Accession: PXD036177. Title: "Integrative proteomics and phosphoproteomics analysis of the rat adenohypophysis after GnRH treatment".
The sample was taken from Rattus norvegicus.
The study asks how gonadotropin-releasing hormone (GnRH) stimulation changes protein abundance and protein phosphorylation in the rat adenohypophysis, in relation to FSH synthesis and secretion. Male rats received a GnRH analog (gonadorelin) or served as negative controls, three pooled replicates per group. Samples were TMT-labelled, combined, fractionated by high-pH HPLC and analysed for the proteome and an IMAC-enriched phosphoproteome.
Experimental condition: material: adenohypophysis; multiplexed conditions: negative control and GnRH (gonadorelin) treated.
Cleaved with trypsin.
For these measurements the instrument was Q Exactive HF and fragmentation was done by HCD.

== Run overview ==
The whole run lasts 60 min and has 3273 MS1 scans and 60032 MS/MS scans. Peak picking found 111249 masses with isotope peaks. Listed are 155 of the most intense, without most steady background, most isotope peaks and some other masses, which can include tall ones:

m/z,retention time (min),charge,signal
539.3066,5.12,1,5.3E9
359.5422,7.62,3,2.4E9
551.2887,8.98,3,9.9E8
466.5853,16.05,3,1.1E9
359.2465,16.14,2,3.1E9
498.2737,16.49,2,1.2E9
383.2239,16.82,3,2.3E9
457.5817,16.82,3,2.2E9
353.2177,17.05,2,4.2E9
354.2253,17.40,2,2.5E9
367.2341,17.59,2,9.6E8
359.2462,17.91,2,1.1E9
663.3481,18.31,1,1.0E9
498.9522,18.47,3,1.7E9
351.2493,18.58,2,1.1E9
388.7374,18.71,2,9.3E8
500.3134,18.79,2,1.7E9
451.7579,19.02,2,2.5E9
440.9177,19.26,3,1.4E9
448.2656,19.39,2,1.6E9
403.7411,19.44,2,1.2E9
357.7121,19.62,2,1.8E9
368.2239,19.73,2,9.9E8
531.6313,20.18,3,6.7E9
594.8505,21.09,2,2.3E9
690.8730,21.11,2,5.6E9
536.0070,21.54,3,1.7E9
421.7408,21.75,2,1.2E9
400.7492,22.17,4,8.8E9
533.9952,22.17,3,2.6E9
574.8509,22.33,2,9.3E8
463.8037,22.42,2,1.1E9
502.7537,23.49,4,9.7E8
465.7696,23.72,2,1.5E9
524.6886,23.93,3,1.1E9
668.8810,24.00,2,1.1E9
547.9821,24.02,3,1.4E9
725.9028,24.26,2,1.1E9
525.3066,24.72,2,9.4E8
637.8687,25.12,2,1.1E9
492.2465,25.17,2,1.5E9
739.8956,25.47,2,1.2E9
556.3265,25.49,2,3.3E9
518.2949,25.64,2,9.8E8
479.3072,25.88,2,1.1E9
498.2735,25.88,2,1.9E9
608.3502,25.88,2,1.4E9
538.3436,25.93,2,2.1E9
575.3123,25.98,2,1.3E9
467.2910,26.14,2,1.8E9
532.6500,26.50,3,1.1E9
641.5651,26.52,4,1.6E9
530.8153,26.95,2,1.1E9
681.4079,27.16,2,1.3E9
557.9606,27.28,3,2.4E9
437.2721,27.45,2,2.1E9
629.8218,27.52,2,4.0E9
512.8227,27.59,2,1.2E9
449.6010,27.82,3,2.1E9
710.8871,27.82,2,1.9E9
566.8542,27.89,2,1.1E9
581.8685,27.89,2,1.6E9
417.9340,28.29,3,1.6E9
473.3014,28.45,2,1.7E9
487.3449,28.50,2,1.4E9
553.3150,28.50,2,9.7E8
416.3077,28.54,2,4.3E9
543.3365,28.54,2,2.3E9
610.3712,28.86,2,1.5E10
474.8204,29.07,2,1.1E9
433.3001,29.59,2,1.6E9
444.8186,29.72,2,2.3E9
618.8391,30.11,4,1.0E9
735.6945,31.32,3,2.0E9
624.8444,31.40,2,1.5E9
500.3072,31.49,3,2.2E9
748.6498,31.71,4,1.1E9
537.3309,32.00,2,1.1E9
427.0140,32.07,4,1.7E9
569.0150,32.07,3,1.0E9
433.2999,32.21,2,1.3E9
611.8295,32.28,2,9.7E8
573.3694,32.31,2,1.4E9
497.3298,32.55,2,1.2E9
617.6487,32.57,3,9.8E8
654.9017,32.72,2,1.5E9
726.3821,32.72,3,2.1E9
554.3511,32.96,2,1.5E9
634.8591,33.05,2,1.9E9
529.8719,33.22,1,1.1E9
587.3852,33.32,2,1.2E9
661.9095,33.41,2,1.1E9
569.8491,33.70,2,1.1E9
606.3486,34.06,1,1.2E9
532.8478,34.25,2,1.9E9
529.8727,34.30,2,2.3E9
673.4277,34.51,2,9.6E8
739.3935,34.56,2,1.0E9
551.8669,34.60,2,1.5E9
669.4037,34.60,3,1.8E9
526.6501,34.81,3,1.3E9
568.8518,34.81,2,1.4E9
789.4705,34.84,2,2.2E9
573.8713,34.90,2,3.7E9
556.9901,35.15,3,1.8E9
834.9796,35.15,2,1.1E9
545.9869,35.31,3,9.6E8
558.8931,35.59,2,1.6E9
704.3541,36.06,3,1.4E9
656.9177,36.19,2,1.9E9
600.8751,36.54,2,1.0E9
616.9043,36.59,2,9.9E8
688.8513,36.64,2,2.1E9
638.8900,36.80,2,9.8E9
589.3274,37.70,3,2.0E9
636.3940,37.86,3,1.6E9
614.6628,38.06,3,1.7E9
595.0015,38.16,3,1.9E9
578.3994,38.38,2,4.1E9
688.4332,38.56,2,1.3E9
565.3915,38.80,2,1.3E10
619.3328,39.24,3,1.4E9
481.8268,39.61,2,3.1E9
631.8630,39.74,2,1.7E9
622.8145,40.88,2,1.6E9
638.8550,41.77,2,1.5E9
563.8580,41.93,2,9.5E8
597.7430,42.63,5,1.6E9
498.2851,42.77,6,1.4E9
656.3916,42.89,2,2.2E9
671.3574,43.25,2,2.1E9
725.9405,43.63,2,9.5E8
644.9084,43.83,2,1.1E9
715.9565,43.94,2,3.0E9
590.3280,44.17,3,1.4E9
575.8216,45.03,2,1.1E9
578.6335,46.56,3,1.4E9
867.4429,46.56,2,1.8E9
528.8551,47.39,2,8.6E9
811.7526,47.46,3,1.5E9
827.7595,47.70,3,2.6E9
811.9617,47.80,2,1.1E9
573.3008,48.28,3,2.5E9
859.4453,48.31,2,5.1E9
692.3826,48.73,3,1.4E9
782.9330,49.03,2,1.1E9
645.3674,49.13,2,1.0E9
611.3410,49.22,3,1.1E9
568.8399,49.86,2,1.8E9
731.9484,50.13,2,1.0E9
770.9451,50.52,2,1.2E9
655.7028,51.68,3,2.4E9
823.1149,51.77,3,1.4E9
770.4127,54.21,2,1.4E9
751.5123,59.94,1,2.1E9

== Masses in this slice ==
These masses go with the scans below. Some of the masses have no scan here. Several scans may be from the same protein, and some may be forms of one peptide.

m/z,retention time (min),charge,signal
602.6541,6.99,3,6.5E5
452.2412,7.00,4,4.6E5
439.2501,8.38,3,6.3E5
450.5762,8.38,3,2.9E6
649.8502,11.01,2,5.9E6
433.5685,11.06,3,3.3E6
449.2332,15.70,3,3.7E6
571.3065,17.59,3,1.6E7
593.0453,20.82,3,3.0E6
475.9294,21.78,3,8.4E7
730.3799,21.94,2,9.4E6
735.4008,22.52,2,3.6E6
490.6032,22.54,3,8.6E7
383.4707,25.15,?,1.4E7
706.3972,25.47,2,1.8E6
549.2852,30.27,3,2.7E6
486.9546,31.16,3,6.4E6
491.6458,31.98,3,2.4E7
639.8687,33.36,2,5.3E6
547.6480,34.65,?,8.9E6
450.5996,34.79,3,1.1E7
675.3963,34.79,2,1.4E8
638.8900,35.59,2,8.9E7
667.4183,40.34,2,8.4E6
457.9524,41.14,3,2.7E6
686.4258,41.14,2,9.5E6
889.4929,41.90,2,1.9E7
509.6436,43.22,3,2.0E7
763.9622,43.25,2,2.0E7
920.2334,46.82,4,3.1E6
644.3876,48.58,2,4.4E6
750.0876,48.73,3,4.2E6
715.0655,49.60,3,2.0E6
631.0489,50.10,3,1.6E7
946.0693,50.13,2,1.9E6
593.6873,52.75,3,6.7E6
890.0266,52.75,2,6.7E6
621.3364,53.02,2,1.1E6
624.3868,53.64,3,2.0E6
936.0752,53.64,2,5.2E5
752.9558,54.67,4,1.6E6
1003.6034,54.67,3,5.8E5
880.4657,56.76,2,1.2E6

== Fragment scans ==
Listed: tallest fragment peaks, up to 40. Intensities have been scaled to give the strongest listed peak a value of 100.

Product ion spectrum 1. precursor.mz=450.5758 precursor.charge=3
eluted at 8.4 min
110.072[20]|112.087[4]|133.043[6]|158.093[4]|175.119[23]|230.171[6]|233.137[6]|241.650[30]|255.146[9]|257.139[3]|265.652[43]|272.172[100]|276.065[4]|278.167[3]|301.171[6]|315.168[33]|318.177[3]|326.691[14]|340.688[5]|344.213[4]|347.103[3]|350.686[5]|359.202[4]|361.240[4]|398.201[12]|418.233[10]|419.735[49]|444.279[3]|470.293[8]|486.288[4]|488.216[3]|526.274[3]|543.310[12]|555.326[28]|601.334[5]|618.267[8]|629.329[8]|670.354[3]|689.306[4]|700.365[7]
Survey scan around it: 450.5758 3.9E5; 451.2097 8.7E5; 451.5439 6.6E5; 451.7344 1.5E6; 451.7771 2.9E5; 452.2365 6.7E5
Likeliest peptide: [+229.1629]-QQGHDPVSPR
Probability: 0.99
From: WW domain-containing adaptor with coiled-coil (Wac, A0ABZ3NNR9)
What each peak is: imm H (110.072) | imm R-NH3 (112.087) | y1-NH3 (158.093) | y1 (175.119) | whole tag (230.171) | y2-NH3 (255.146) | y2 (272.172) | y5²⁺ (278.167) | b4²⁺ (340.688) | y3 (359.202) | b5²⁺ (398.201) | b2 (486.288) | b3 (543.310) | y5 (555.326) | y6 (670.354)

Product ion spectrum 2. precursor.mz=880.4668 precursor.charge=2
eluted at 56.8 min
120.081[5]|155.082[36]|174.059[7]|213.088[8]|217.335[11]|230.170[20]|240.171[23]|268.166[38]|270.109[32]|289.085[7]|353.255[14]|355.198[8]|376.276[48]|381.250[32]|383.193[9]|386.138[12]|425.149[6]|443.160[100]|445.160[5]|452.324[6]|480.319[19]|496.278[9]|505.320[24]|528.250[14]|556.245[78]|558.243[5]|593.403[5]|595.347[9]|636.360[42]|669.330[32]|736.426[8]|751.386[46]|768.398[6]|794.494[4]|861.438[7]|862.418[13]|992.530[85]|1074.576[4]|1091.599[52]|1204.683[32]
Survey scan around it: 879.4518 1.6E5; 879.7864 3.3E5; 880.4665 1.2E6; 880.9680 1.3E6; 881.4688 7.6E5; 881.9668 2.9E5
Likeliest peptide: [+42.0106]-MDPGLLVLQDMEK[+229.1629]
Probability: 0.99
From: N-acylglucosamine 2-epimerase (Renbp, A6KRT2)
What each peak is: internal PG (155.082) | b1 (174.059) | internal DP (213.088) | whole tag (230.170) | internal PGL (268.166) | internal DPG (270.109) | b2 (289.085) | y1 (376.276) | internal PGLL (381.250) | internal DPGL (383.193) | b3 (386.138) | b4-H2O (425.149) | b4 (443.160) | internal PGLLV (480.319) | y2 (505.320) | a5 (528.250) | b5 (556.245) | internal PGLLVL (593.403) | y3 (636.360) | b6 (669.330) | y11²⁺ (736.426) | y4 (751.386) | b7 (768.398) | y5-H2O (861.438) | y5-NH3 (862.418) | y6 (992.530) | y7-NH3 (1074.576) | y7 (1091.599) | y8 (1204.683)

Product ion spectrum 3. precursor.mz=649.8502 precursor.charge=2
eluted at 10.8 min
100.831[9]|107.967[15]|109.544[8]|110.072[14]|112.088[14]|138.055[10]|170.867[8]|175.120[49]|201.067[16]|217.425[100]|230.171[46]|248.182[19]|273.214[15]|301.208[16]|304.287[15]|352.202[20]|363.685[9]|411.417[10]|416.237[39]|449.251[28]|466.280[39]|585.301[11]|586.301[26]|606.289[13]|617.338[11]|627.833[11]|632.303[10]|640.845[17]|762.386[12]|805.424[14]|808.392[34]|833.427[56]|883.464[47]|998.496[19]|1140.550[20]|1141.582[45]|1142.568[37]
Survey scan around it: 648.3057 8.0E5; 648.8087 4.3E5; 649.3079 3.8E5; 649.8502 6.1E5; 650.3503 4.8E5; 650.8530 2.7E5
Likeliest peptide: [+229.1629]-ADGTTSAPPPR
Probability: 0.99
From: E3 ubiquitin-protein ligase HUWE1 (Huwe1, P51593)
What each peak is: imm R-NH3 (112.088) | y1 (175.120) | whole tag (230.171) | a1 (273.214) | b1 (301.208) | y3-NH3 (352.202) | b2 (416.237) | y4-NH3 (449.251) | y4 (466.280) | precursor-H2O²⁺ (640.845) | b6 (762.386) | a7 (805.424) | b7 (833.427) | y9 (883.464) | y10 (998.496)

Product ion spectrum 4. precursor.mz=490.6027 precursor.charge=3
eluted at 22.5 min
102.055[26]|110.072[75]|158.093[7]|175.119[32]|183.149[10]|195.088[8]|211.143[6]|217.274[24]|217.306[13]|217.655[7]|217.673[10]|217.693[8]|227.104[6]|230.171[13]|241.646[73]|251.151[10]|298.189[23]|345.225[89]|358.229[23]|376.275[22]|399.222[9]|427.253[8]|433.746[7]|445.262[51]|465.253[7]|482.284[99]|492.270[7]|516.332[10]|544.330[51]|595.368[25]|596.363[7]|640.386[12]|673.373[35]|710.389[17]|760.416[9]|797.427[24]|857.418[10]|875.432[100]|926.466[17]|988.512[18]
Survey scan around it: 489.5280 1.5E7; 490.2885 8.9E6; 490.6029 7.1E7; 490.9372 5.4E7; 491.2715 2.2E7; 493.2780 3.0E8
Likeliest peptide: [+229.1629]-QSVESDIHGLR
Probability: 0.99
From: Keratin, type I cytoskeletal 18 (Krt18, Q5BJY9) (or a close relative)
What each peak is: imm E (102.055) | imm H (110.072) | y1-NH3 (158.093) | y1 (175.119) | internal HG (195.088) | whole tag (230.171) | y4²⁺ (241.646) | internal IH (251.151) | y5²⁺ (298.189) | y3 (345.225) | b1 (358.229) | b2-H2O (427.253) | b2 (445.262) | y4-NH3 (465.253) | y4 (482.284) | a3 (516.332) | b3 (544.330) | y5 (595.368) | b4 (673.373) | y6 (710.389) | y7 (797.427) | b6-H2O (857.418) | b6 (875.432) | y8 (926.466) | b7 (988.512)

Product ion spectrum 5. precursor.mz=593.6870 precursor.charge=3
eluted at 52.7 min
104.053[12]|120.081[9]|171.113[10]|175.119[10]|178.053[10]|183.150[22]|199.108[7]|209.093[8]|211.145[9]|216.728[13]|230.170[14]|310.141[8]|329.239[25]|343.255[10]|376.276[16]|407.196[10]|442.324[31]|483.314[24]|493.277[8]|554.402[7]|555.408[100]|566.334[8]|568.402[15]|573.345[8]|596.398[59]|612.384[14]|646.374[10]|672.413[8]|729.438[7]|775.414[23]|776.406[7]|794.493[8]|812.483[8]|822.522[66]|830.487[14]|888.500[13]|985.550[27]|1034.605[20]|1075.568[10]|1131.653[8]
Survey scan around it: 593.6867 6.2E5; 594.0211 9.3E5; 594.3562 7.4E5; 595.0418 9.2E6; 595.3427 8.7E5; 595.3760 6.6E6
Likeliest peptide: [+229.1629]-VPGLPTPIENMILR
Probability: 0.99
From: Pre-mRNA-processing-splicing factor 8 (Prpf8, G3V6H2)
What each peak is: imm M (104.053) | y1 (175.119) | whole tag (230.170) | b1 (329.239) | b3 (483.314) | y8²⁺ (493.277) | a4 (568.402) | b4 (596.398) | y5 (646.374) | y6 (775.414) | b6 (794.493) | y7 (888.500) | y8 (985.550)

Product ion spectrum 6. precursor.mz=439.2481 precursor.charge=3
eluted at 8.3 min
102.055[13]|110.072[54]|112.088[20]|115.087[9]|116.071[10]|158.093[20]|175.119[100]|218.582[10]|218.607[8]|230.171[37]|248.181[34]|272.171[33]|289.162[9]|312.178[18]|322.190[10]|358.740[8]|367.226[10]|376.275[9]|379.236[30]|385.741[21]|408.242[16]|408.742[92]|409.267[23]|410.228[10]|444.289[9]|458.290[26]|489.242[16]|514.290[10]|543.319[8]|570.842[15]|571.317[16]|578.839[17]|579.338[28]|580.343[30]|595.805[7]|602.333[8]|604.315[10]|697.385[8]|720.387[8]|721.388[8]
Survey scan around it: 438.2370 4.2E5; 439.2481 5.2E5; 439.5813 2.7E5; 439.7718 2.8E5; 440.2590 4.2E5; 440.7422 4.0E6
Likeliest peptide: [+229.1629]-RQEAIAQ[+0.9840]NR
Probability: 0.75
Not ruled out: [+229.1629]-RQEAIAQN[+0.9840]R (0.20)
The site of the modification is ambiguous.
From: Pre-mRNA-processing-splicing factor 8 (Prpf8, G3V6H2)
What each peak is for the first candidate: imm E (102.055) | imm R-NH3 (112.088) | y1-NH3 (158.093) | y1 (175.119) | whole tag (230.171) | y2 (289.162) | b3²⁺ (322.190) | y4 (489.242) | b7²⁺ (514.290) | b8²⁺ (571.317) | y5 (602.333) | b4-NH3 (697.385)

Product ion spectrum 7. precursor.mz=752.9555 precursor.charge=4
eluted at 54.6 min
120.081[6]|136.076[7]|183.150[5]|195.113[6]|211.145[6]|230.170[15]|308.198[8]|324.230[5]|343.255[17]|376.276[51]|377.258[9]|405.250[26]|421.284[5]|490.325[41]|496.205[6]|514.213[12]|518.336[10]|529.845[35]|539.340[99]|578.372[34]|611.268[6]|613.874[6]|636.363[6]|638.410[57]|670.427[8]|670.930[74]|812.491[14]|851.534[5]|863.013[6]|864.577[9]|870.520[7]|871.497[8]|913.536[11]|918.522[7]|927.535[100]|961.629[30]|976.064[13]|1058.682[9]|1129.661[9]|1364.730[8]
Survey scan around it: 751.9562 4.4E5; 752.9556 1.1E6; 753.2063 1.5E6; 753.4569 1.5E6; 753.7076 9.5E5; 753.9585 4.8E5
Likeliest peptide: [+229.1629]-LFPPWIK[+229.1629]PADTEPPPLLVYK[+229.1629]
Probability: 0.99
From: Pre-mRNA-processing-splicing factor 8 (Prpf8, G3V6H2)
What each peak is: imm F (120.081) | imm Y (136.076) | internal PL-CO (183.150) | internal PP (195.113) | internal PL (211.145) | whole tag (230.170) | internal PPL (308.198) | internal PLL (324.230) | b1 (343.255) | y1 (376.276) | internal PPPL (405.250) | internal PPLL (421.284) | b2 (490.325) | internal PADTE (514.213) | internal PPPLL (518.336) | y7²⁺ (529.845) | y2 (539.340) | y8²⁺ (578.372) | internal PADTEP (611.268) | y3 (638.410) | b7²⁺ (670.930) | b10²⁺ (812.491) | internal PPWIK[+229.1629] (851.534) | b11²⁺ (863.013) | y5 (864.577) | b12-H2O²⁺ (918.522) | b12²⁺ (927.535) | y6 (961.629) | b13²⁺ (976.064) | y7 (1058.682) | b16²⁺ (1129.661)

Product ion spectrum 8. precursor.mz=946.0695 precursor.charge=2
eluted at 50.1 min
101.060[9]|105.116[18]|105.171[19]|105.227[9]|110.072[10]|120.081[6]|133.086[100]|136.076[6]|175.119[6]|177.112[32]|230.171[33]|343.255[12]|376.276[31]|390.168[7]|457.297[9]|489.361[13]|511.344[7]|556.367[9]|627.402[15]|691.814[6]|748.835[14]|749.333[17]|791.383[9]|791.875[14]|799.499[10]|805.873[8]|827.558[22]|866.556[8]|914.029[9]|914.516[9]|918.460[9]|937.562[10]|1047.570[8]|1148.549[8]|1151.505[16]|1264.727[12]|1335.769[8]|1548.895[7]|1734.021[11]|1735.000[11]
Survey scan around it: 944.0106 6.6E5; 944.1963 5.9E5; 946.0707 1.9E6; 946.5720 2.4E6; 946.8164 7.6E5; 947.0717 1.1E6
Likeliest peptide: [+229.1629]-LNVAPVSDIIEIK[+229.1629] with a sodium ion in place of a proton (+21.982 Da); the site is not settled
Probability: 0.90
From: Electron transfer flavoprotein subunit alpha, mitochondrial (Etfa, P13803)
What each peak is: whole tag (230.171) | b1 (343.255) | y1 (376.276) | b2 (457.297) | y2 (489.361) | b3 (556.367) | b4 (627.402) | y5 (866.556) | precursor-NH3²⁺ (937.562) | y9 (1264.727) | y10 (1335.769) | y12 (1548.895)

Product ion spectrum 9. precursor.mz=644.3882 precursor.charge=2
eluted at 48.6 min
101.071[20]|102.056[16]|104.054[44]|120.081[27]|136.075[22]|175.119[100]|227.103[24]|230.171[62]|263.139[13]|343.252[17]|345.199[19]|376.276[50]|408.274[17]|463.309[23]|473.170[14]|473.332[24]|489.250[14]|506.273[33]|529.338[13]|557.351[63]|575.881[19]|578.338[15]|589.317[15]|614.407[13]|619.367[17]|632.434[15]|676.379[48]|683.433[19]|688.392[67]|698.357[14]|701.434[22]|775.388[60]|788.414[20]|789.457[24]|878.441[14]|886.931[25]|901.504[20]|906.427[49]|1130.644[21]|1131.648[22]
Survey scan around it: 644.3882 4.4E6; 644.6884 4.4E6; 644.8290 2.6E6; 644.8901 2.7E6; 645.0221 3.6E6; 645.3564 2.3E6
Likeliest peptide: [+229.1629]-DIMQALLVR
Probability: 0.98
From: Telomeric repeat-binding factor (Terf2, D3ZJF7)
What each peak is: imm Q (101.071) | imm M (104.054) | y1 (175.119) | whole tag (230.171) | b1 (345.199) | b3 (589.317) | b5 (788.414) | b6 (901.504)

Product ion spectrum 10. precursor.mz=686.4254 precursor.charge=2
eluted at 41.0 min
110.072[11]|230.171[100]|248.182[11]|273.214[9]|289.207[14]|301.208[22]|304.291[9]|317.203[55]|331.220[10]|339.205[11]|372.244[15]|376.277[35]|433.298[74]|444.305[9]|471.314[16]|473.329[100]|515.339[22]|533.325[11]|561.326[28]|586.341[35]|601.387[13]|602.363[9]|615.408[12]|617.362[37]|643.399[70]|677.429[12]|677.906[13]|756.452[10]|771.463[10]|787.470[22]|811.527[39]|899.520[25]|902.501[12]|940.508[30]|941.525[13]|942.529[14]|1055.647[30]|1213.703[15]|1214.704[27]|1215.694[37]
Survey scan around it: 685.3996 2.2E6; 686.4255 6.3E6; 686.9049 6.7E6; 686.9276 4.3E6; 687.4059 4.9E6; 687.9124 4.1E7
Likeliest peptide: [+229.1629]-SPFPLQPK[+229.1629]
Probability: 0.95
From: Integrator complex subunit 14 (Ints14, Q66H58)
What each peak is: whole tag (230.171) | a1 (289.207) | b1 (317.203) | internal PLQ (339.205) | y1 (376.277) | y2 (473.329) | a3 (533.325) | b3 (561.326) | y3 (601.387) | precursor-NH3²⁺ (677.906) | b5 (771.463) | y5 (811.527) | b6 (899.520) | y7 (1055.647)

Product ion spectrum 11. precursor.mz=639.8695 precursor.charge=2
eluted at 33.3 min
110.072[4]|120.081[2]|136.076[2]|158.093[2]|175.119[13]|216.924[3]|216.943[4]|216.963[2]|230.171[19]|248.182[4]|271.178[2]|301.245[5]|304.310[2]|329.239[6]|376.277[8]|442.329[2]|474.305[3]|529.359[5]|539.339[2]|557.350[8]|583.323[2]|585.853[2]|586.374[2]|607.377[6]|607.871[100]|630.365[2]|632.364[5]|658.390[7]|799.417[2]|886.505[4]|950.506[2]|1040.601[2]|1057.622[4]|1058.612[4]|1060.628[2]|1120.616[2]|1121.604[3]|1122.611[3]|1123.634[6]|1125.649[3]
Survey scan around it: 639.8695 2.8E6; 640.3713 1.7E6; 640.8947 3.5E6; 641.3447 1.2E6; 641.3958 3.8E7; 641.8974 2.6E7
Likeliest peptide: [+229.1629]-VLDM[+15.9949]TSVIR
Probability: 0.99
From: RCG36716, isoform CRA_c (rCG_36716, A6JS36)
What each peak is: y1-NH3 (158.093) | y1 (175.119) | whole tag (230.171) | y2-NH3 (271.178) | a1 (301.245) | b1 (329.239) | b2 (442.329) | y4 (474.305) | a3 (529.359) | b3-H2O (539.339) | b3 (557.350) | precursor-CH4SO²⁺ (607.871) | y6-CH4SO (658.390) | y8-CH4SO (886.505) | y8 (950.506)

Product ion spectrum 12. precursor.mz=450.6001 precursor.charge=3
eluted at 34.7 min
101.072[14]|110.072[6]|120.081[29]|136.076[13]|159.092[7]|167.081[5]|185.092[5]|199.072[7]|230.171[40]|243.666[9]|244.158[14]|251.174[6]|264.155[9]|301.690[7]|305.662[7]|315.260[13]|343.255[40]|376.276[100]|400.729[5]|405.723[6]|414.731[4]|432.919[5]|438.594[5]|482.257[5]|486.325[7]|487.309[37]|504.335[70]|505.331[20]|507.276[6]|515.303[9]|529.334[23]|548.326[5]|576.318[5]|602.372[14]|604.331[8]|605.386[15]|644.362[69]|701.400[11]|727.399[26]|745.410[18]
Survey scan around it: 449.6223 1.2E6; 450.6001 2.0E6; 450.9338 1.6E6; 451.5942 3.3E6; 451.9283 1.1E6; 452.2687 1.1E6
Likeliest peptide: [+229.1629]-IWDTTQK[+229.1629]
Probability: 0.99
From: WD repeat-containing protein 1 (Wdr1, Q5RKI0)
What each peak is: imm Q (101.072) | imm W (159.092) | whole tag (230.171) | y2-NH3²⁺ (244.158) | a1 (315.260) | b1 (343.255) | y1 (376.276) | y2-H2O (486.325) | y2-NH3 (487.309) | y2 (504.335) | b2 (529.334) | y3 (605.386) | b3 (644.362) | b4-H2O (727.399) | b4 (745.410)

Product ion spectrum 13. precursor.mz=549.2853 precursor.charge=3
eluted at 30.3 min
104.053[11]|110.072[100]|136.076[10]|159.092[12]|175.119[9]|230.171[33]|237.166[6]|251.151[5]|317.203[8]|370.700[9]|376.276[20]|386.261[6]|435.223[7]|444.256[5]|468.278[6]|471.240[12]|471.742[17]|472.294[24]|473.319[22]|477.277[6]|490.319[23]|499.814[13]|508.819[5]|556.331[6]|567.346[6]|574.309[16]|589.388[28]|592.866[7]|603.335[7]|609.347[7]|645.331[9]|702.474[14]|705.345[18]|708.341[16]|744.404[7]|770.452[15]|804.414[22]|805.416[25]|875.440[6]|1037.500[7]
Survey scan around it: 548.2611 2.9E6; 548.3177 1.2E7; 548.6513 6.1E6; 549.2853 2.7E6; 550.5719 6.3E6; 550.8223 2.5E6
Likeliest peptide: [+229.1629]-SFEDLTDHPVTR
Probability: 0.90
From: Disintegrin and metalloproteinase domain-containing protein 17 (Adam17, Q9Z1K9)
What each peak is: imm H (110.072) | y1 (175.119) | whole tag (230.171) | b1 (317.203) | y4 (472.294) | y5 (609.347) | b4 (708.341) | b7 (1037.500)
Further peaks fit a co-eluting peptide: [+229.1629]-SQEMVHLVNK[+229.1629], charge 3, m/z 548.32; its peaks: y1 (376.276) | y2 (490.319) | y3 (589.388) | y4 (702.474) | b4 (705.345) | b5 (804.414)

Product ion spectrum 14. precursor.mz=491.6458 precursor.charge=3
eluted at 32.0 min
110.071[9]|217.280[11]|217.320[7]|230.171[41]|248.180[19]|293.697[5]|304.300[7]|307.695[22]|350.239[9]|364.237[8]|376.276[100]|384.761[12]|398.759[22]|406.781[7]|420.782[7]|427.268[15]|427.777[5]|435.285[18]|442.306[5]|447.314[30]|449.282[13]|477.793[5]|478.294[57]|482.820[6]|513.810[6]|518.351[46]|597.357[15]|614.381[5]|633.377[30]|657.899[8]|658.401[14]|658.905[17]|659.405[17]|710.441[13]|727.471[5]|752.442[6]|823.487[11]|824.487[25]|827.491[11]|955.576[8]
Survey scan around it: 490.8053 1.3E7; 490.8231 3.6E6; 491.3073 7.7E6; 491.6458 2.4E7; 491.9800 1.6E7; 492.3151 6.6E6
Likeliest peptide: [+229.1629]-RVELLDAAK[+229.1629]
Probability: 0.99
From: N-acylglucosamine 2-epimerase (Renbp, A6KRT2)
What each peak is: whole tag (230.171) | b3²⁺ (307.695) | b4²⁺ (364.237) | y1 (376.276) | b5²⁺ (420.782) | y2 (447.314) | b6²⁺ (478.294) | b7²⁺ (513.810) | y3 (518.351) | b3-NH3 (597.357) | b3 (614.381) | y4 (633.377) | b4-NH3 (710.441) | b4 (727.471) | b6 (955.576)

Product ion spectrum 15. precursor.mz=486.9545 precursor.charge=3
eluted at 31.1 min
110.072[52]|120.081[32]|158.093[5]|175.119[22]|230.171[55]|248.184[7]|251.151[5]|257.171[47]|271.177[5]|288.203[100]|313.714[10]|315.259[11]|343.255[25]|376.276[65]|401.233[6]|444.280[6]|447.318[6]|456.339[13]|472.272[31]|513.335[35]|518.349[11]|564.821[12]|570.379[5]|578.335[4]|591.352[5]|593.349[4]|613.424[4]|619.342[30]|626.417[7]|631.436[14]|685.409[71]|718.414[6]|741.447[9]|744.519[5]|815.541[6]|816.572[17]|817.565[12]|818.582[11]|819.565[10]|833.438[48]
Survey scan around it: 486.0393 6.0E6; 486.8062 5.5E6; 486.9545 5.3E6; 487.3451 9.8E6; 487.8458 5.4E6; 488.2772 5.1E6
Likeliest peptide: [+229.1629]-GNAFVDIHK[+229.1629]
Probability: 0.99
From: RCG36716, isoform CRA_c (rCG_36716, A6JS36)
What each peak is: imm H (110.072) | imm F (120.081) | whole tag (230.171) | internal IH (251.151) | y2²⁺ (257.171) | y3²⁺ (313.714) | y1 (376.276) | b2 (401.233) | a3 (444.280) | b3 (472.272) | y2 (513.335) | b4 (619.342) | y3 (626.417) | b5 (718.414) | y4 (741.447) | b6 (833.438)

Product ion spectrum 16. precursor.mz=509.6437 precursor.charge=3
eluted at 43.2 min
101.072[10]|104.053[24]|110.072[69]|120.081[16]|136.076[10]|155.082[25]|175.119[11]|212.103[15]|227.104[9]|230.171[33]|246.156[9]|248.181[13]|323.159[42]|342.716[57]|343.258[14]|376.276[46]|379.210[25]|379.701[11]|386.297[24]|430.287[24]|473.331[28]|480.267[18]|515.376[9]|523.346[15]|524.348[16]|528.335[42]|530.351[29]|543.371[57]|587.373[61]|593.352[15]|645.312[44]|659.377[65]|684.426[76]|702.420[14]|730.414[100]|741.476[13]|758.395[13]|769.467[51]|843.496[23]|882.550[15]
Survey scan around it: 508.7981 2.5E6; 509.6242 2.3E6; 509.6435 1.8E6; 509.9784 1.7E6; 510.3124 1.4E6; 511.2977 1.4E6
Likeliest peptide: [+229.1629]-ALNMAIPGGPK[+229.1629]
Probability: 0.98
From: Pre-mRNA-processing-splicing factor 8 (Prpf8, G3V6H2)
What each peak is: imm M (104.053) | internal PG (155.082) | internal PGG (212.103) | whole tag (230.171) | y5²⁺ (342.716) | y1 (376.276) | a2 (386.297) | y2 (473.331) | b3 (528.335) | y3 (530.351) | y4 (587.373) | b4 (659.377) | y5 (684.426) | a5 (702.420) | b5 (730.414) | b6 (843.496)
Further peaks fit a co-eluting peptide: [+229.1629]-LSLPEIHEGFR, charge 3, m/z 509.62; its peaks: y1 (175.119) | y3 (379.210) | b2 (430.287) | b3 (543.371) | y5 (645.312) | y6 (758.395) | b5 (769.467) | b6 (882.550)

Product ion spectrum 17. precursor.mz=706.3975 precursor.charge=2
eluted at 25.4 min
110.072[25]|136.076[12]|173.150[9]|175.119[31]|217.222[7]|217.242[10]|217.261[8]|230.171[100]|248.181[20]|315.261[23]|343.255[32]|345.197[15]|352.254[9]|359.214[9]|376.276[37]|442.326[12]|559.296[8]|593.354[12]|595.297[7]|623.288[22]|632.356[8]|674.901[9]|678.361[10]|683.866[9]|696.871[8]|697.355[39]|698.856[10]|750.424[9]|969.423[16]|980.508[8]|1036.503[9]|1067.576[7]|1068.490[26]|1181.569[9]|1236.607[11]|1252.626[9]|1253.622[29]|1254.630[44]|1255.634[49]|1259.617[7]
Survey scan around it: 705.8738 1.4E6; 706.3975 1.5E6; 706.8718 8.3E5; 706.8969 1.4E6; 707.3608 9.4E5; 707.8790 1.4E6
Likeliest peptide: none found

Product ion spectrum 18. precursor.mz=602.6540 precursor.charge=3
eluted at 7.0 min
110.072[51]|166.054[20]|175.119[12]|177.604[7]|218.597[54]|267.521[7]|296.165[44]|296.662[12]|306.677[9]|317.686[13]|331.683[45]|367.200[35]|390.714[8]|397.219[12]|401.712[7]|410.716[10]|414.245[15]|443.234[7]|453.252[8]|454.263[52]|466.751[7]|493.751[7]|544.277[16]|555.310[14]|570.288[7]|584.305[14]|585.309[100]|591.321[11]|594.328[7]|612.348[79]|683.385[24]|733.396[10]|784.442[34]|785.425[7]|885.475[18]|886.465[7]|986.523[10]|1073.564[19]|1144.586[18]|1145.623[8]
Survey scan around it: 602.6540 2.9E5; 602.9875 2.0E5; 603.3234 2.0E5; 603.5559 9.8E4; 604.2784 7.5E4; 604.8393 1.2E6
Likeliest peptide: [+229.1629]-SHHAASTTTAPTPAAR
Probability: 0.99
From: E3 ubiquitin-protein ligase HUWE1 (Huwe1, P51593)
What each peak is: imm H (110.072) | y1 (175.119) | b3²⁺ (296.165) | y6²⁺ (306.677) | b4²⁺ (331.683) | b5²⁺ (367.200) | y4-NH3 (397.219) | b6-H2O²⁺ (401.712) | b6²⁺ (410.716) | y4 (414.245) | b2 (454.263) | b3 (591.321) | y6-H2O (594.328) | y6 (612.348) | y7 (683.385) | b5 (733.396) | y8 (784.442) | y9 (885.475) | y10 (986.523) | y11 (1073.564) | y12 (1144.586)

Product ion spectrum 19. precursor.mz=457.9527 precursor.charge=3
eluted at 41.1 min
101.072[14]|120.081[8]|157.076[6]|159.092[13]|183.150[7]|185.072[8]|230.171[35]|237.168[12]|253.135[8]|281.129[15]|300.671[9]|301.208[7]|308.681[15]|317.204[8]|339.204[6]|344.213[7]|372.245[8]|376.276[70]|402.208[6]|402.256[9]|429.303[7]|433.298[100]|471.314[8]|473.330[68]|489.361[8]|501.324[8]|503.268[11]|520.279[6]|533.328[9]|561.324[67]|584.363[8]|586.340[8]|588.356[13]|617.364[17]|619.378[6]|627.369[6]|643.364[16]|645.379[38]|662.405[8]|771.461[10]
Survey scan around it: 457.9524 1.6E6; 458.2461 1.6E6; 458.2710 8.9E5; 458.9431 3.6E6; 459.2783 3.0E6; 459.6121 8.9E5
The same neutral mass as scan 10, at another charge and at about the same time. Recurring here: that scan's b1, b3, b5, y1 and y2.
Likeliest peptide: [+229.1629]-SPFPLQPK[+229.1629]
Probability: 0.95
From: Integrator complex subunit 14 (Ints14, Q66H58)
What each peak is: imm Q (101.072) | imm F (120.081) | whole tag (230.171) | y2²⁺ (237.168) | b1 (317.204) | internal PLQ (339.204) | y1 (376.276) | y2 (473.330) | a3 (533.328) | b3 (561.324) | y3-NH3 (584.363) | b5 (771.461)

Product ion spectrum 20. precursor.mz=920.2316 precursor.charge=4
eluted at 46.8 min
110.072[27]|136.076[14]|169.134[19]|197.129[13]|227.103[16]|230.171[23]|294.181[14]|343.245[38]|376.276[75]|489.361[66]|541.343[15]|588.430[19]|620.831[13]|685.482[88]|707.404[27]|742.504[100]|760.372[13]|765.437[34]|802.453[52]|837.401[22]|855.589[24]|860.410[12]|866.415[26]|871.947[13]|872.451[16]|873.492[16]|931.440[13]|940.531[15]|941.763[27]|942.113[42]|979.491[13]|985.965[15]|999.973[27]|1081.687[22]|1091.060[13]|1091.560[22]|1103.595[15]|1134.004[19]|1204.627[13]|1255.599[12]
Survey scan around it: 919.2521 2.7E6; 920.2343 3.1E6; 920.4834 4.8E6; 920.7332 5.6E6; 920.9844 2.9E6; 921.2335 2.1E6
Likeliest peptide: [+229.1629]-GPIVTNEYHC[+57.0215]LGC[+57.0215]MHPISVDSPELGPVLK[+229.1629]
Probability: 0.90
From: RCG36716, isoform CRA_c (rCG_36716, A6JS36)
What each peak is: imm H (110.072) | imm Y (136.076) | internal PV-CO (169.134) | internal PV (197.129) | internal PE (227.103) | whole tag (230.171) | y4²⁺ (343.245) | y1 (376.276) | y2 (489.361) | y8²⁺ (541.343) | y3 (588.430) | b9²⁺ (620.831) | y4 (685.482) | y5 (742.504) | b20³⁺ (837.401) | y6 (855.589) | b21³⁺ (866.415) | b14²⁺ (931.440) | b7 (940.531) | b15²⁺ (999.973) | y8 (1081.687) | b8 (1103.595) | b20²⁺ (1255.599)

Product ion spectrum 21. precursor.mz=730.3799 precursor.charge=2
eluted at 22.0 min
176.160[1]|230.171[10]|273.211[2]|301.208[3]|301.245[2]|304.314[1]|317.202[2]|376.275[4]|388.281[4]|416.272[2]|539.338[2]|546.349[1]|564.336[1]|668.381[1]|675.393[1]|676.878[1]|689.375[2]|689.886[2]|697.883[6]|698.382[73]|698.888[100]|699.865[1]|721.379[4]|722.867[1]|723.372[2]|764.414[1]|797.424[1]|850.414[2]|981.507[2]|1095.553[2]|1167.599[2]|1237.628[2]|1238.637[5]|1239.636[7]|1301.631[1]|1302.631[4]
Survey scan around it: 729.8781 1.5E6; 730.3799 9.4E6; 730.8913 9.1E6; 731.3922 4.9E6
Likeliest peptide: [+229.1629]-ASGFEESM[+15.9949]K[+229.1629]
Probability: 0.90
From: Pre-mRNA-processing-splicing factor 8 (Prpf8, G3V6H2)
What each peak is: whole tag (230.171) | a1 (273.211) | b1 (301.208) | y1 (376.275) | y3-CH4SO (546.349) | precursor-CH4SO²⁺ (698.382) | precursor-CH4SO²⁺ isotope (698.888) | b5 (721.379) | b6 (850.414) | y8-CH4SO (1095.553)

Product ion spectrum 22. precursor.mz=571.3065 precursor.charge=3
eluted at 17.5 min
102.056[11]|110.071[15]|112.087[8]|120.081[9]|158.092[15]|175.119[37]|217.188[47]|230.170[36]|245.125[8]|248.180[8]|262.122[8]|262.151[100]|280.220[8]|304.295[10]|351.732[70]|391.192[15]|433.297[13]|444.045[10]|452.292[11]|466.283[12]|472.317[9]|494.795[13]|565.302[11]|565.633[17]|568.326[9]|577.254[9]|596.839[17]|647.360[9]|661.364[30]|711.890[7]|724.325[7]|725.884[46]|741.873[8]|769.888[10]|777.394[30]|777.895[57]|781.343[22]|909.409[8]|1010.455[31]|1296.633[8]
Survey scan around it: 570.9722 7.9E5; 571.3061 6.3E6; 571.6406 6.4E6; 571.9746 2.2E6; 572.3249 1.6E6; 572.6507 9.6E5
Likeliest peptide: [+229.1629]-K[+229.1629]DTQGFGEESR
Probability: 0.99
From: Small integral membrane protein 7 (Smim7, B0BN70)
What each peak is: imm E (102.056) | imm R-NH3 (112.087) | imm F (120.081) | y1-NH3 (158.092) | y1 (175.119) | whole tag (230.170) | y2-NH3 (245.125) | y2 (262.151) | b2²⁺ (351.732) | y3 (391.192) | b4²⁺ (466.283) | b5²⁺ (494.795) | precursor-H2O³⁺ (565.302) | precursor-NH3³⁺ (565.633) | b6²⁺ (568.326) | y5 (577.254) | b7²⁺ (596.839) | b8²⁺ (661.364) | y6 (724.325) | b9²⁺ (725.884) | y7 (781.343) | y8 (909.409) | y9 (1010.455)

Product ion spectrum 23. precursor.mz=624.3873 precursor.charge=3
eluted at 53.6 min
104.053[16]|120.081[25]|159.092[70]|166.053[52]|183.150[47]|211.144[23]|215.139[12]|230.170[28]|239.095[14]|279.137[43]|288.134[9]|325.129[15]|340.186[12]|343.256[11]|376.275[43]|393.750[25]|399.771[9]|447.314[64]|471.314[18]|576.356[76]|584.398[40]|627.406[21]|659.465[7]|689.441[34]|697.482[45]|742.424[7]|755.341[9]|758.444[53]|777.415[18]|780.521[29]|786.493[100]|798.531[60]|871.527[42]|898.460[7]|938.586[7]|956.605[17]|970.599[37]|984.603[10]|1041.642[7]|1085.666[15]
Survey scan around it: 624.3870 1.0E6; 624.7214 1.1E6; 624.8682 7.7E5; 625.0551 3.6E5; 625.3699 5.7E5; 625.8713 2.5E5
Likeliest peptide: [+229.1629]-LQLLTWTPLEAK[+229.1629]
Probability: 0.99
From: PAX3 and PAX7 binding protein 1 (Paxbp1, D4A8C8)
What each peak is: imm W (159.092) | internal PL-CO (183.150) | internal PL (211.144) | internal LT (215.139) | whole tag (230.170) | internal TW (288.134) | internal PLE (340.186) | b1 (343.256) | y1 (376.275) | y5²⁺ (393.750) | y2 (447.314) | b2 (471.314) | y3 (576.356) | b3 (584.398) | y4 (689.441) | b4 (697.482) | b5-H2O (780.521) | y5 (786.493) | b5 (798.531) | b6 (984.603) | b7 (1085.666)

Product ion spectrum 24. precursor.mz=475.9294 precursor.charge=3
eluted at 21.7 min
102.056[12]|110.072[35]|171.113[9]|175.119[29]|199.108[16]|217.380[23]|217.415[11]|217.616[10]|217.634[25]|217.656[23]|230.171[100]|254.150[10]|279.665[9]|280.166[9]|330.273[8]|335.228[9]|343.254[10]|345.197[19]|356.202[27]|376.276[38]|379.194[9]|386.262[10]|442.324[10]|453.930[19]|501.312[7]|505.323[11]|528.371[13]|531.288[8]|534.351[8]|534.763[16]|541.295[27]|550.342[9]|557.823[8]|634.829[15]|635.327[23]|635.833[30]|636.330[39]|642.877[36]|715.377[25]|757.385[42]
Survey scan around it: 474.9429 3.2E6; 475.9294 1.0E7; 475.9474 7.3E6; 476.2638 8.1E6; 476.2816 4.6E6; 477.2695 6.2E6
Likeliest peptide: unknown

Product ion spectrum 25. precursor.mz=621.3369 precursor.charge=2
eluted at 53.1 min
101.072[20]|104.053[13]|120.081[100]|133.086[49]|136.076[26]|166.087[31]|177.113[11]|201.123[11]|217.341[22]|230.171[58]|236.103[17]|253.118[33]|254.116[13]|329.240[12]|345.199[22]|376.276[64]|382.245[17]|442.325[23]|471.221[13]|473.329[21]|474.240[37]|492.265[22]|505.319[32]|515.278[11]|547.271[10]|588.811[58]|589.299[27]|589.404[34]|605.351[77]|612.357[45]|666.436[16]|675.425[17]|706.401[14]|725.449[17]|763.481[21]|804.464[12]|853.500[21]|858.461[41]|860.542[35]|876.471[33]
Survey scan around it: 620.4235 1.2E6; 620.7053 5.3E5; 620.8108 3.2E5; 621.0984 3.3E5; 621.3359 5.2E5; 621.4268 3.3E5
Likeliest peptide: [+229.1629]-DFLPSSISF
Probability: 0.99
From: Igh-6 protein (Igh-6, Q569B3)
What each peak is: imm F (120.081) | y1 (166.087) | whole tag (230.171) | y2 (253.118) | b1 (345.199) | b2 (492.265) | b3 (605.351) | b6-H2O (858.461) | b6 (876.471)

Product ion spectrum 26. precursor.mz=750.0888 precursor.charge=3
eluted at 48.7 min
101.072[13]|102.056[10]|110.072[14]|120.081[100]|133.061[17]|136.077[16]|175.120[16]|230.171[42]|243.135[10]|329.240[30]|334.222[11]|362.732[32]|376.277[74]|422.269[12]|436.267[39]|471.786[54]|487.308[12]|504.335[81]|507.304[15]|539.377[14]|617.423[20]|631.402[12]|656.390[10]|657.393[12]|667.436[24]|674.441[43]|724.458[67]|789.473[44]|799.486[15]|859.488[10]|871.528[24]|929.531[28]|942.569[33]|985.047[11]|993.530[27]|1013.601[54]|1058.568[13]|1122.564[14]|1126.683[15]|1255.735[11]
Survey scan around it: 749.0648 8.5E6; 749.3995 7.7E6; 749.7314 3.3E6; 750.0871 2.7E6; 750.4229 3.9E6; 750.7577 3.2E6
Likeliest peptide: [+229.1629]-VPLQGFAALEGM[+15.9949]N[+0.9840]GIQK[+229.1629]
Probability: 0.99
From: E3 ubiquitin-protein ligase HUWE1 (Huwe1, P51593)
What each peak is: imm Q (101.072) | imm E (102.056) | imm F (120.081) | whole tag (230.171) | internal LE (243.135) | b1 (329.240) | y1 (376.277) | y2-NH3 (487.308) | y2 (504.335) | b3 (539.377) | y3 (617.423) | b4 (667.436) | y4 (674.441) | b5 (724.458) | y5 (789.473) | b6 (871.528) | y7-CH4SO (929.531) | b7 (942.569) | y7 (993.530) | b8 (1013.601) | y8-CH4SO (1058.568) | y8 (1122.564) | b9 (1126.683) | b10 (1255.735)

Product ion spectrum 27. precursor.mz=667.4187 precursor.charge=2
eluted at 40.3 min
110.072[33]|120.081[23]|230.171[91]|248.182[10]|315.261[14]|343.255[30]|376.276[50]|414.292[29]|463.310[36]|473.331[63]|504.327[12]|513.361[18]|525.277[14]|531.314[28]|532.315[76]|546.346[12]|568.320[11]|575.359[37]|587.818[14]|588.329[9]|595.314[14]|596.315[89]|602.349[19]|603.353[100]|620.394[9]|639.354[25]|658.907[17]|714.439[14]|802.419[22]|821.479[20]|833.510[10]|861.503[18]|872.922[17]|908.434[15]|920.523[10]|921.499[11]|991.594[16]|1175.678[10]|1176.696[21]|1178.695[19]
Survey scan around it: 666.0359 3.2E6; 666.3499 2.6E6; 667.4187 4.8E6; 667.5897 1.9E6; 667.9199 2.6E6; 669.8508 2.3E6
Likeliest peptide: [+229.1629]-LAVNSFPK[+229.1629]
Probability: 0.99
From: WW domain-containing adaptor with coiled-coil (Wac, A0ABZ3NNR9)
What each peak is: imm F (120.081) | whole tag (230.171) | a1 (315.261) | b1 (343.255) | y1 (376.276) | b2 (414.292) | y2 (473.331) | b3 (513.361) | y3 (620.394) | precursor-NH3²⁺ (658.907) | b5 (714.439) | y5 (821.479) | a6 (833.510) | b6 (861.503) | y6 (920.523) | y7 (991.594)

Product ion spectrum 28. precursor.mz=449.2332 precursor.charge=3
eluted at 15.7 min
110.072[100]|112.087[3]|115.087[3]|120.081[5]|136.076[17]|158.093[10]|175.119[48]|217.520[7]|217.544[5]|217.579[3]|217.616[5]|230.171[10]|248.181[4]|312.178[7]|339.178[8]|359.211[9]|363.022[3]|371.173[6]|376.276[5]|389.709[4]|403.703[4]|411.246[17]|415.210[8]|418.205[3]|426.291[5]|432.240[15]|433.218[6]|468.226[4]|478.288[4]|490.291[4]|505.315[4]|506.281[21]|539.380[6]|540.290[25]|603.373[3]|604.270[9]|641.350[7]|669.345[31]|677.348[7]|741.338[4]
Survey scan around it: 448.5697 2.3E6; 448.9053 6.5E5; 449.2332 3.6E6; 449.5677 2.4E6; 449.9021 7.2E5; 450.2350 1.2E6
Likeliest peptide: [+229.1629]-EFYHEVHR
Probability: 0.99
From: Pre-mRNA-processing-splicing factor 8 (Prpf8, G3V6H2)
What each peak is: imm H (110.072) | imm R-NH3 (112.087) | imm F (120.081) | imm Y (136.076) | y1-NH3 (158.093) | y1 (175.119) | whole tag (230.171) | y2 (312.178) | y5²⁺ (339.178) | b1 (359.211) | b4²⁺ (403.703) | y3 (411.246) | b5²⁺ (468.226) | a2 (478.288) | b2 (506.281) | y4 (540.290) | a3 (641.350) | b3 (669.345) | y5 (677.348)

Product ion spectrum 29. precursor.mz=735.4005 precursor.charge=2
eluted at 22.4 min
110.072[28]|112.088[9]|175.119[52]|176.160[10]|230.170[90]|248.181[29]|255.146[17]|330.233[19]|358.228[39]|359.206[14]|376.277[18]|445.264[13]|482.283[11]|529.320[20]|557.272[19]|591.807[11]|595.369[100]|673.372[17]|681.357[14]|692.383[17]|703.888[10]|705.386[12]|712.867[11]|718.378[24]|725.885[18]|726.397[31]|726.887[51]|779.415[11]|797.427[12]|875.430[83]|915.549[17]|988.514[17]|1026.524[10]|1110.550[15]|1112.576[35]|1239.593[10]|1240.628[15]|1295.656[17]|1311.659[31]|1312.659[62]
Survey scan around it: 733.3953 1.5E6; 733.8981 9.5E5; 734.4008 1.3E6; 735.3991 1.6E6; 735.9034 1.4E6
The same neutral mass as scan 4, in a different charge state and at about the same time. Shared peaks include scan 4's b2, b4, b6, b7, y1, y4, y5 and y7.
Likeliest peptide: [+229.1629]-QSVESDIHGLR
Probability: 0.99
From: Keratin, type I cytoskeletal 18 (Krt18, Q5BJY9) (or a close relative)
What each peak is: imm H (110.072) | imm R-NH3 (112.088) | y1 (175.119) | whole tag (230.170) | a1 (330.233) | b1 (358.228) | b2 (445.264) | y4 (482.283) | b9²⁺ (591.807) | y5 (595.369) | b4 (673.372) | y6-H2O (692.383) | precursor-H2O²⁺ (726.397) | precursor-NH3²⁺ (726.887) | y7-H2O (779.415) | y7 (797.427) | b6 (875.430) | b7 (988.514) | y10 (1112.576)

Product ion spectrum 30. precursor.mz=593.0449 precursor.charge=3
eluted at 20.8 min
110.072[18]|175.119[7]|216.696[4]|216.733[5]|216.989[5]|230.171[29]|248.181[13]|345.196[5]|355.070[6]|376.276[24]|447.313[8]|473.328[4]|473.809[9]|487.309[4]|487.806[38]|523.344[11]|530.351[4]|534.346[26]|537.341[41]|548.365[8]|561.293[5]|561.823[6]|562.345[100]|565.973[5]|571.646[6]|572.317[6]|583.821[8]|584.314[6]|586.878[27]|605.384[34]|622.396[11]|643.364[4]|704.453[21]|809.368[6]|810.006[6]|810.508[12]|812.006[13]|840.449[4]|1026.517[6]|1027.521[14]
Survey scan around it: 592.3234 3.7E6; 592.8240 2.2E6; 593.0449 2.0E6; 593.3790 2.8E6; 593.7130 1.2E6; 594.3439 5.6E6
Likeliest peptide: [+229.1629]-K[+229.1629]ATSQVVAGTK[+229.1629]
Probability: 0.99
From: RCG36716, isoform CRA_c (rCG_36716, A6JS36) (or a close relative)
What each peak is: whole tag (230.171) | y1 (376.276) | b5²⁺ (487.806) | y3 (534.346) | b6²⁺ (537.341) | b7²⁺ (586.878) | y4 (605.384) | b8²⁺ (622.396) | y5 (704.453)

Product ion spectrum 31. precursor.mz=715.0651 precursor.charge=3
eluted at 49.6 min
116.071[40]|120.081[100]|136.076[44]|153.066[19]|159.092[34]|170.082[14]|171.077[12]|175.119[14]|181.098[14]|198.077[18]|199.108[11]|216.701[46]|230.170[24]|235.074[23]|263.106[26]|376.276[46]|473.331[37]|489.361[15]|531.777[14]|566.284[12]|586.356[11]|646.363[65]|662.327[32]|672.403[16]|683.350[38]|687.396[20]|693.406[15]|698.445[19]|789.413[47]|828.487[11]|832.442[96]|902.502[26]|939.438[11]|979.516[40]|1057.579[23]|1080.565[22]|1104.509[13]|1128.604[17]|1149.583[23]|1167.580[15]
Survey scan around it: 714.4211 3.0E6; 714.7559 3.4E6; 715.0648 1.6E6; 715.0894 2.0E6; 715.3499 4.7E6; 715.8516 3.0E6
Likeliest peptide: [+229.1629]-AGTC[+57.0215]LGILANDGVLLAAER
Probability: 0.90
From: Proteasome subunit alpha type-4 (Psma4, P21670)
What each peak is: y1 (175.119) | whole tag (230.170) | y6 (672.403) | b6 (789.413) | y8 (828.487) | b7 (902.502) | y10 (1057.579) | y11 (1128.604)

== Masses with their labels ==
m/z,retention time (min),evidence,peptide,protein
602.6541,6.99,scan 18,[+229.1629]-SHHAASTTTAPTPAAR,Huwe1
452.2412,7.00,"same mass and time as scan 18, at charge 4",[+229.1629]-SHHAASTTTAPTPAAR,Huwe1
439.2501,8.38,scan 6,[+229.1629]-RQEAIAQ[+0.9840]NR (site uncertain),Prpf8
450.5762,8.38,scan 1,[+229.1629]-QQGHDPVSPR,Wac
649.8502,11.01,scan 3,[+229.1629]-ADGTTSAPPPR,Huwe1
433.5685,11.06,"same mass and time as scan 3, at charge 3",[+229.1629]-ADGTTSAPPPR,Huwe1
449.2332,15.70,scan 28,[+229.1629]-EFYHEVHR,Prpf8
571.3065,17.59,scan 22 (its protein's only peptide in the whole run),[+229.1629]-K[+229.1629]DTQGFGEESR,Smim7 (rests on one peptide)
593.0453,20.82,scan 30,[+229.1629]-K[+229.1629]ATSQVVAGTK[+229.1629],"RCG36716, isoform CRA_c (A6JS36) (or a close relative)"
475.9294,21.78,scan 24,unknown,-
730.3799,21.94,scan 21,[+229.1629]-ASGFEESM[+15.9949]K[+229.1629],Prpf8
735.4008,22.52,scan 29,[+229.1629]-QSVESDIHGLR,Krt18 (or a close relative)
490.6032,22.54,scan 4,[+229.1629]-QSVESDIHGLR,Krt18 (or a close relative)
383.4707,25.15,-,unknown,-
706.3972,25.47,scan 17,unknown,-
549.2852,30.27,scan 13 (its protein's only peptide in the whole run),[+229.1629]-SFEDLTDHPVTR,Adam17 (rests on one peptide)
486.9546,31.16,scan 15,[+229.1629]-GNAFVDIHK[+229.1629],"RCG36716, isoform CRA_c (A6JS36)"
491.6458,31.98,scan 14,[+229.1629]-RVELLDAAK[+229.1629],Renbp
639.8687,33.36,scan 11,[+229.1629]-VLDM[+15.9949]TSVIR,"RCG36716, isoform CRA_c (A6JS36)"
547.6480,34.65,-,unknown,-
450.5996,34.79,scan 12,[+229.1629]-IWDTTQK[+229.1629],Wdr1
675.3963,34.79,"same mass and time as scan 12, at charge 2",[+229.1629]-IWDTTQK[+229.1629],Wdr1
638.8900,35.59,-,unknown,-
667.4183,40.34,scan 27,[+229.1629]-LAVNSFPK[+229.1629],Wac
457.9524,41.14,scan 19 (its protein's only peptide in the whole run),[+229.1629]-SPFPLQPK[+229.1629],Ints14 (rests on one peptide)
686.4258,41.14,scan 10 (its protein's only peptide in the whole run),[+229.1629]-SPFPLQPK[+229.1629],Ints14 (rests on one peptide)
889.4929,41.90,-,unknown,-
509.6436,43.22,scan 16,[+229.1629]-ALNMAIPGGPK[+229.1629],Prpf8
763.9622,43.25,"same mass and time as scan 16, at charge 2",[+229.1629]-ALNMAIPGGPK[+229.1629],Prpf8
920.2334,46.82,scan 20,[+229.1629]-GPIVTNEYHC[+57.0215]LGC[+57.0215]MHPISVDSPELGPVLK[+229.1629],"RCG36716, isoform CRA_c (A6JS36)"
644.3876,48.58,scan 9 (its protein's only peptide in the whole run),[+229.1629]-DIMQALLVR,Terf2 (rests on one peptide)
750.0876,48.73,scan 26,[+229.1629]-VPLQGFAALEGM[+15.9949]N[+0.9840]GIQK[+229.1629],Huwe1
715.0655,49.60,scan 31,[+229.1629]-AGTC[+57.0215]LGILANDGVLLAAER,Psma4
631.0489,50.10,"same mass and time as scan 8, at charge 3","[+229.1629]-LNVAPVSDIIEIK[+229.1629] plus a sodium ion in place of a proton (+21.982 Da), site not determined",Etfa
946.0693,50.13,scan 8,[+229.1629]-LNVAPVSDIIEIK[+229.1629] + a sodium ion in place of a proton (+21.982 Da) (site open),Etfa
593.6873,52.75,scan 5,[+229.1629]-VPGLPTPIENMILR,Prpf8
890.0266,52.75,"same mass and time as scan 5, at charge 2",[+229.1629]-VPGLPTPIENMILR,Prpf8
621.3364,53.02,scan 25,[+229.1629]-DFLPSSISF,Igh-6
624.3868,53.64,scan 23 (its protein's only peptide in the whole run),[+229.1629]-LQLLTWTPLEAK[+229.1629],Paxbp1 (rests on one peptide)
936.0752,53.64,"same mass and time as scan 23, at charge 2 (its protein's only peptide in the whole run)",[+229.1629]-LQLLTWTPLEAK[+229.1629],Paxbp1 (rests on one peptide)
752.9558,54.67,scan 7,[+229.1629]-LFPPWIK[+229.1629]PADTEPPPLLVYK[+229.1629],Prpf8
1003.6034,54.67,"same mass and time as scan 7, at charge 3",[+229.1629]-LFPPWIK[+229.1629]PADTEPPPLLVYK[+229.1629],Prpf8
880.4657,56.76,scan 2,[+42.0106]-MDPGLLVLQDMEK[+229.1629],Renbp

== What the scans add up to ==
- Scans 1 and 27: 2 peptides of WW domain-containing adaptor with coiled-coil (Wac, A0ABZ3NNR9). These scans cover residues 176-183 and 504-513 of its 646 residues.
- Scans 2 and 14: 2 peptides of N-acylglucosamine 2-epimerase (Renbp, A6KRT2). These scans cover residues 2-14 and 88-96 of its 430 residues.
- Scans 3, 18 and 26: 3 peptides of E3 ubiquitin-protein ligase HUWE1 (Huwe1, P51593). These scans cover residues 783-793, 1160-1175 and 4386-4402 of its 4454 residues.
- Scans 5, 6, 7, 16, 21 and 28: 6 peptides of Pre-mRNA-processing-splicing factor 8 (Prpf8, G3V6H2). These scans cover residues 268-278, 728-741, 935-954, 1393-1401, 1506-1514 and 2303-2310 of its 2335 residues.
- Scans 11, 15, 20 and 30: 4 peptides of RCG36716, isoform CRA_c (rCG_36716, A6JS36). These scans cover residues 96-124, 194-202, 269-279 and 335-343 of its 396 residues. 1 of the peptides could also come from a close relative.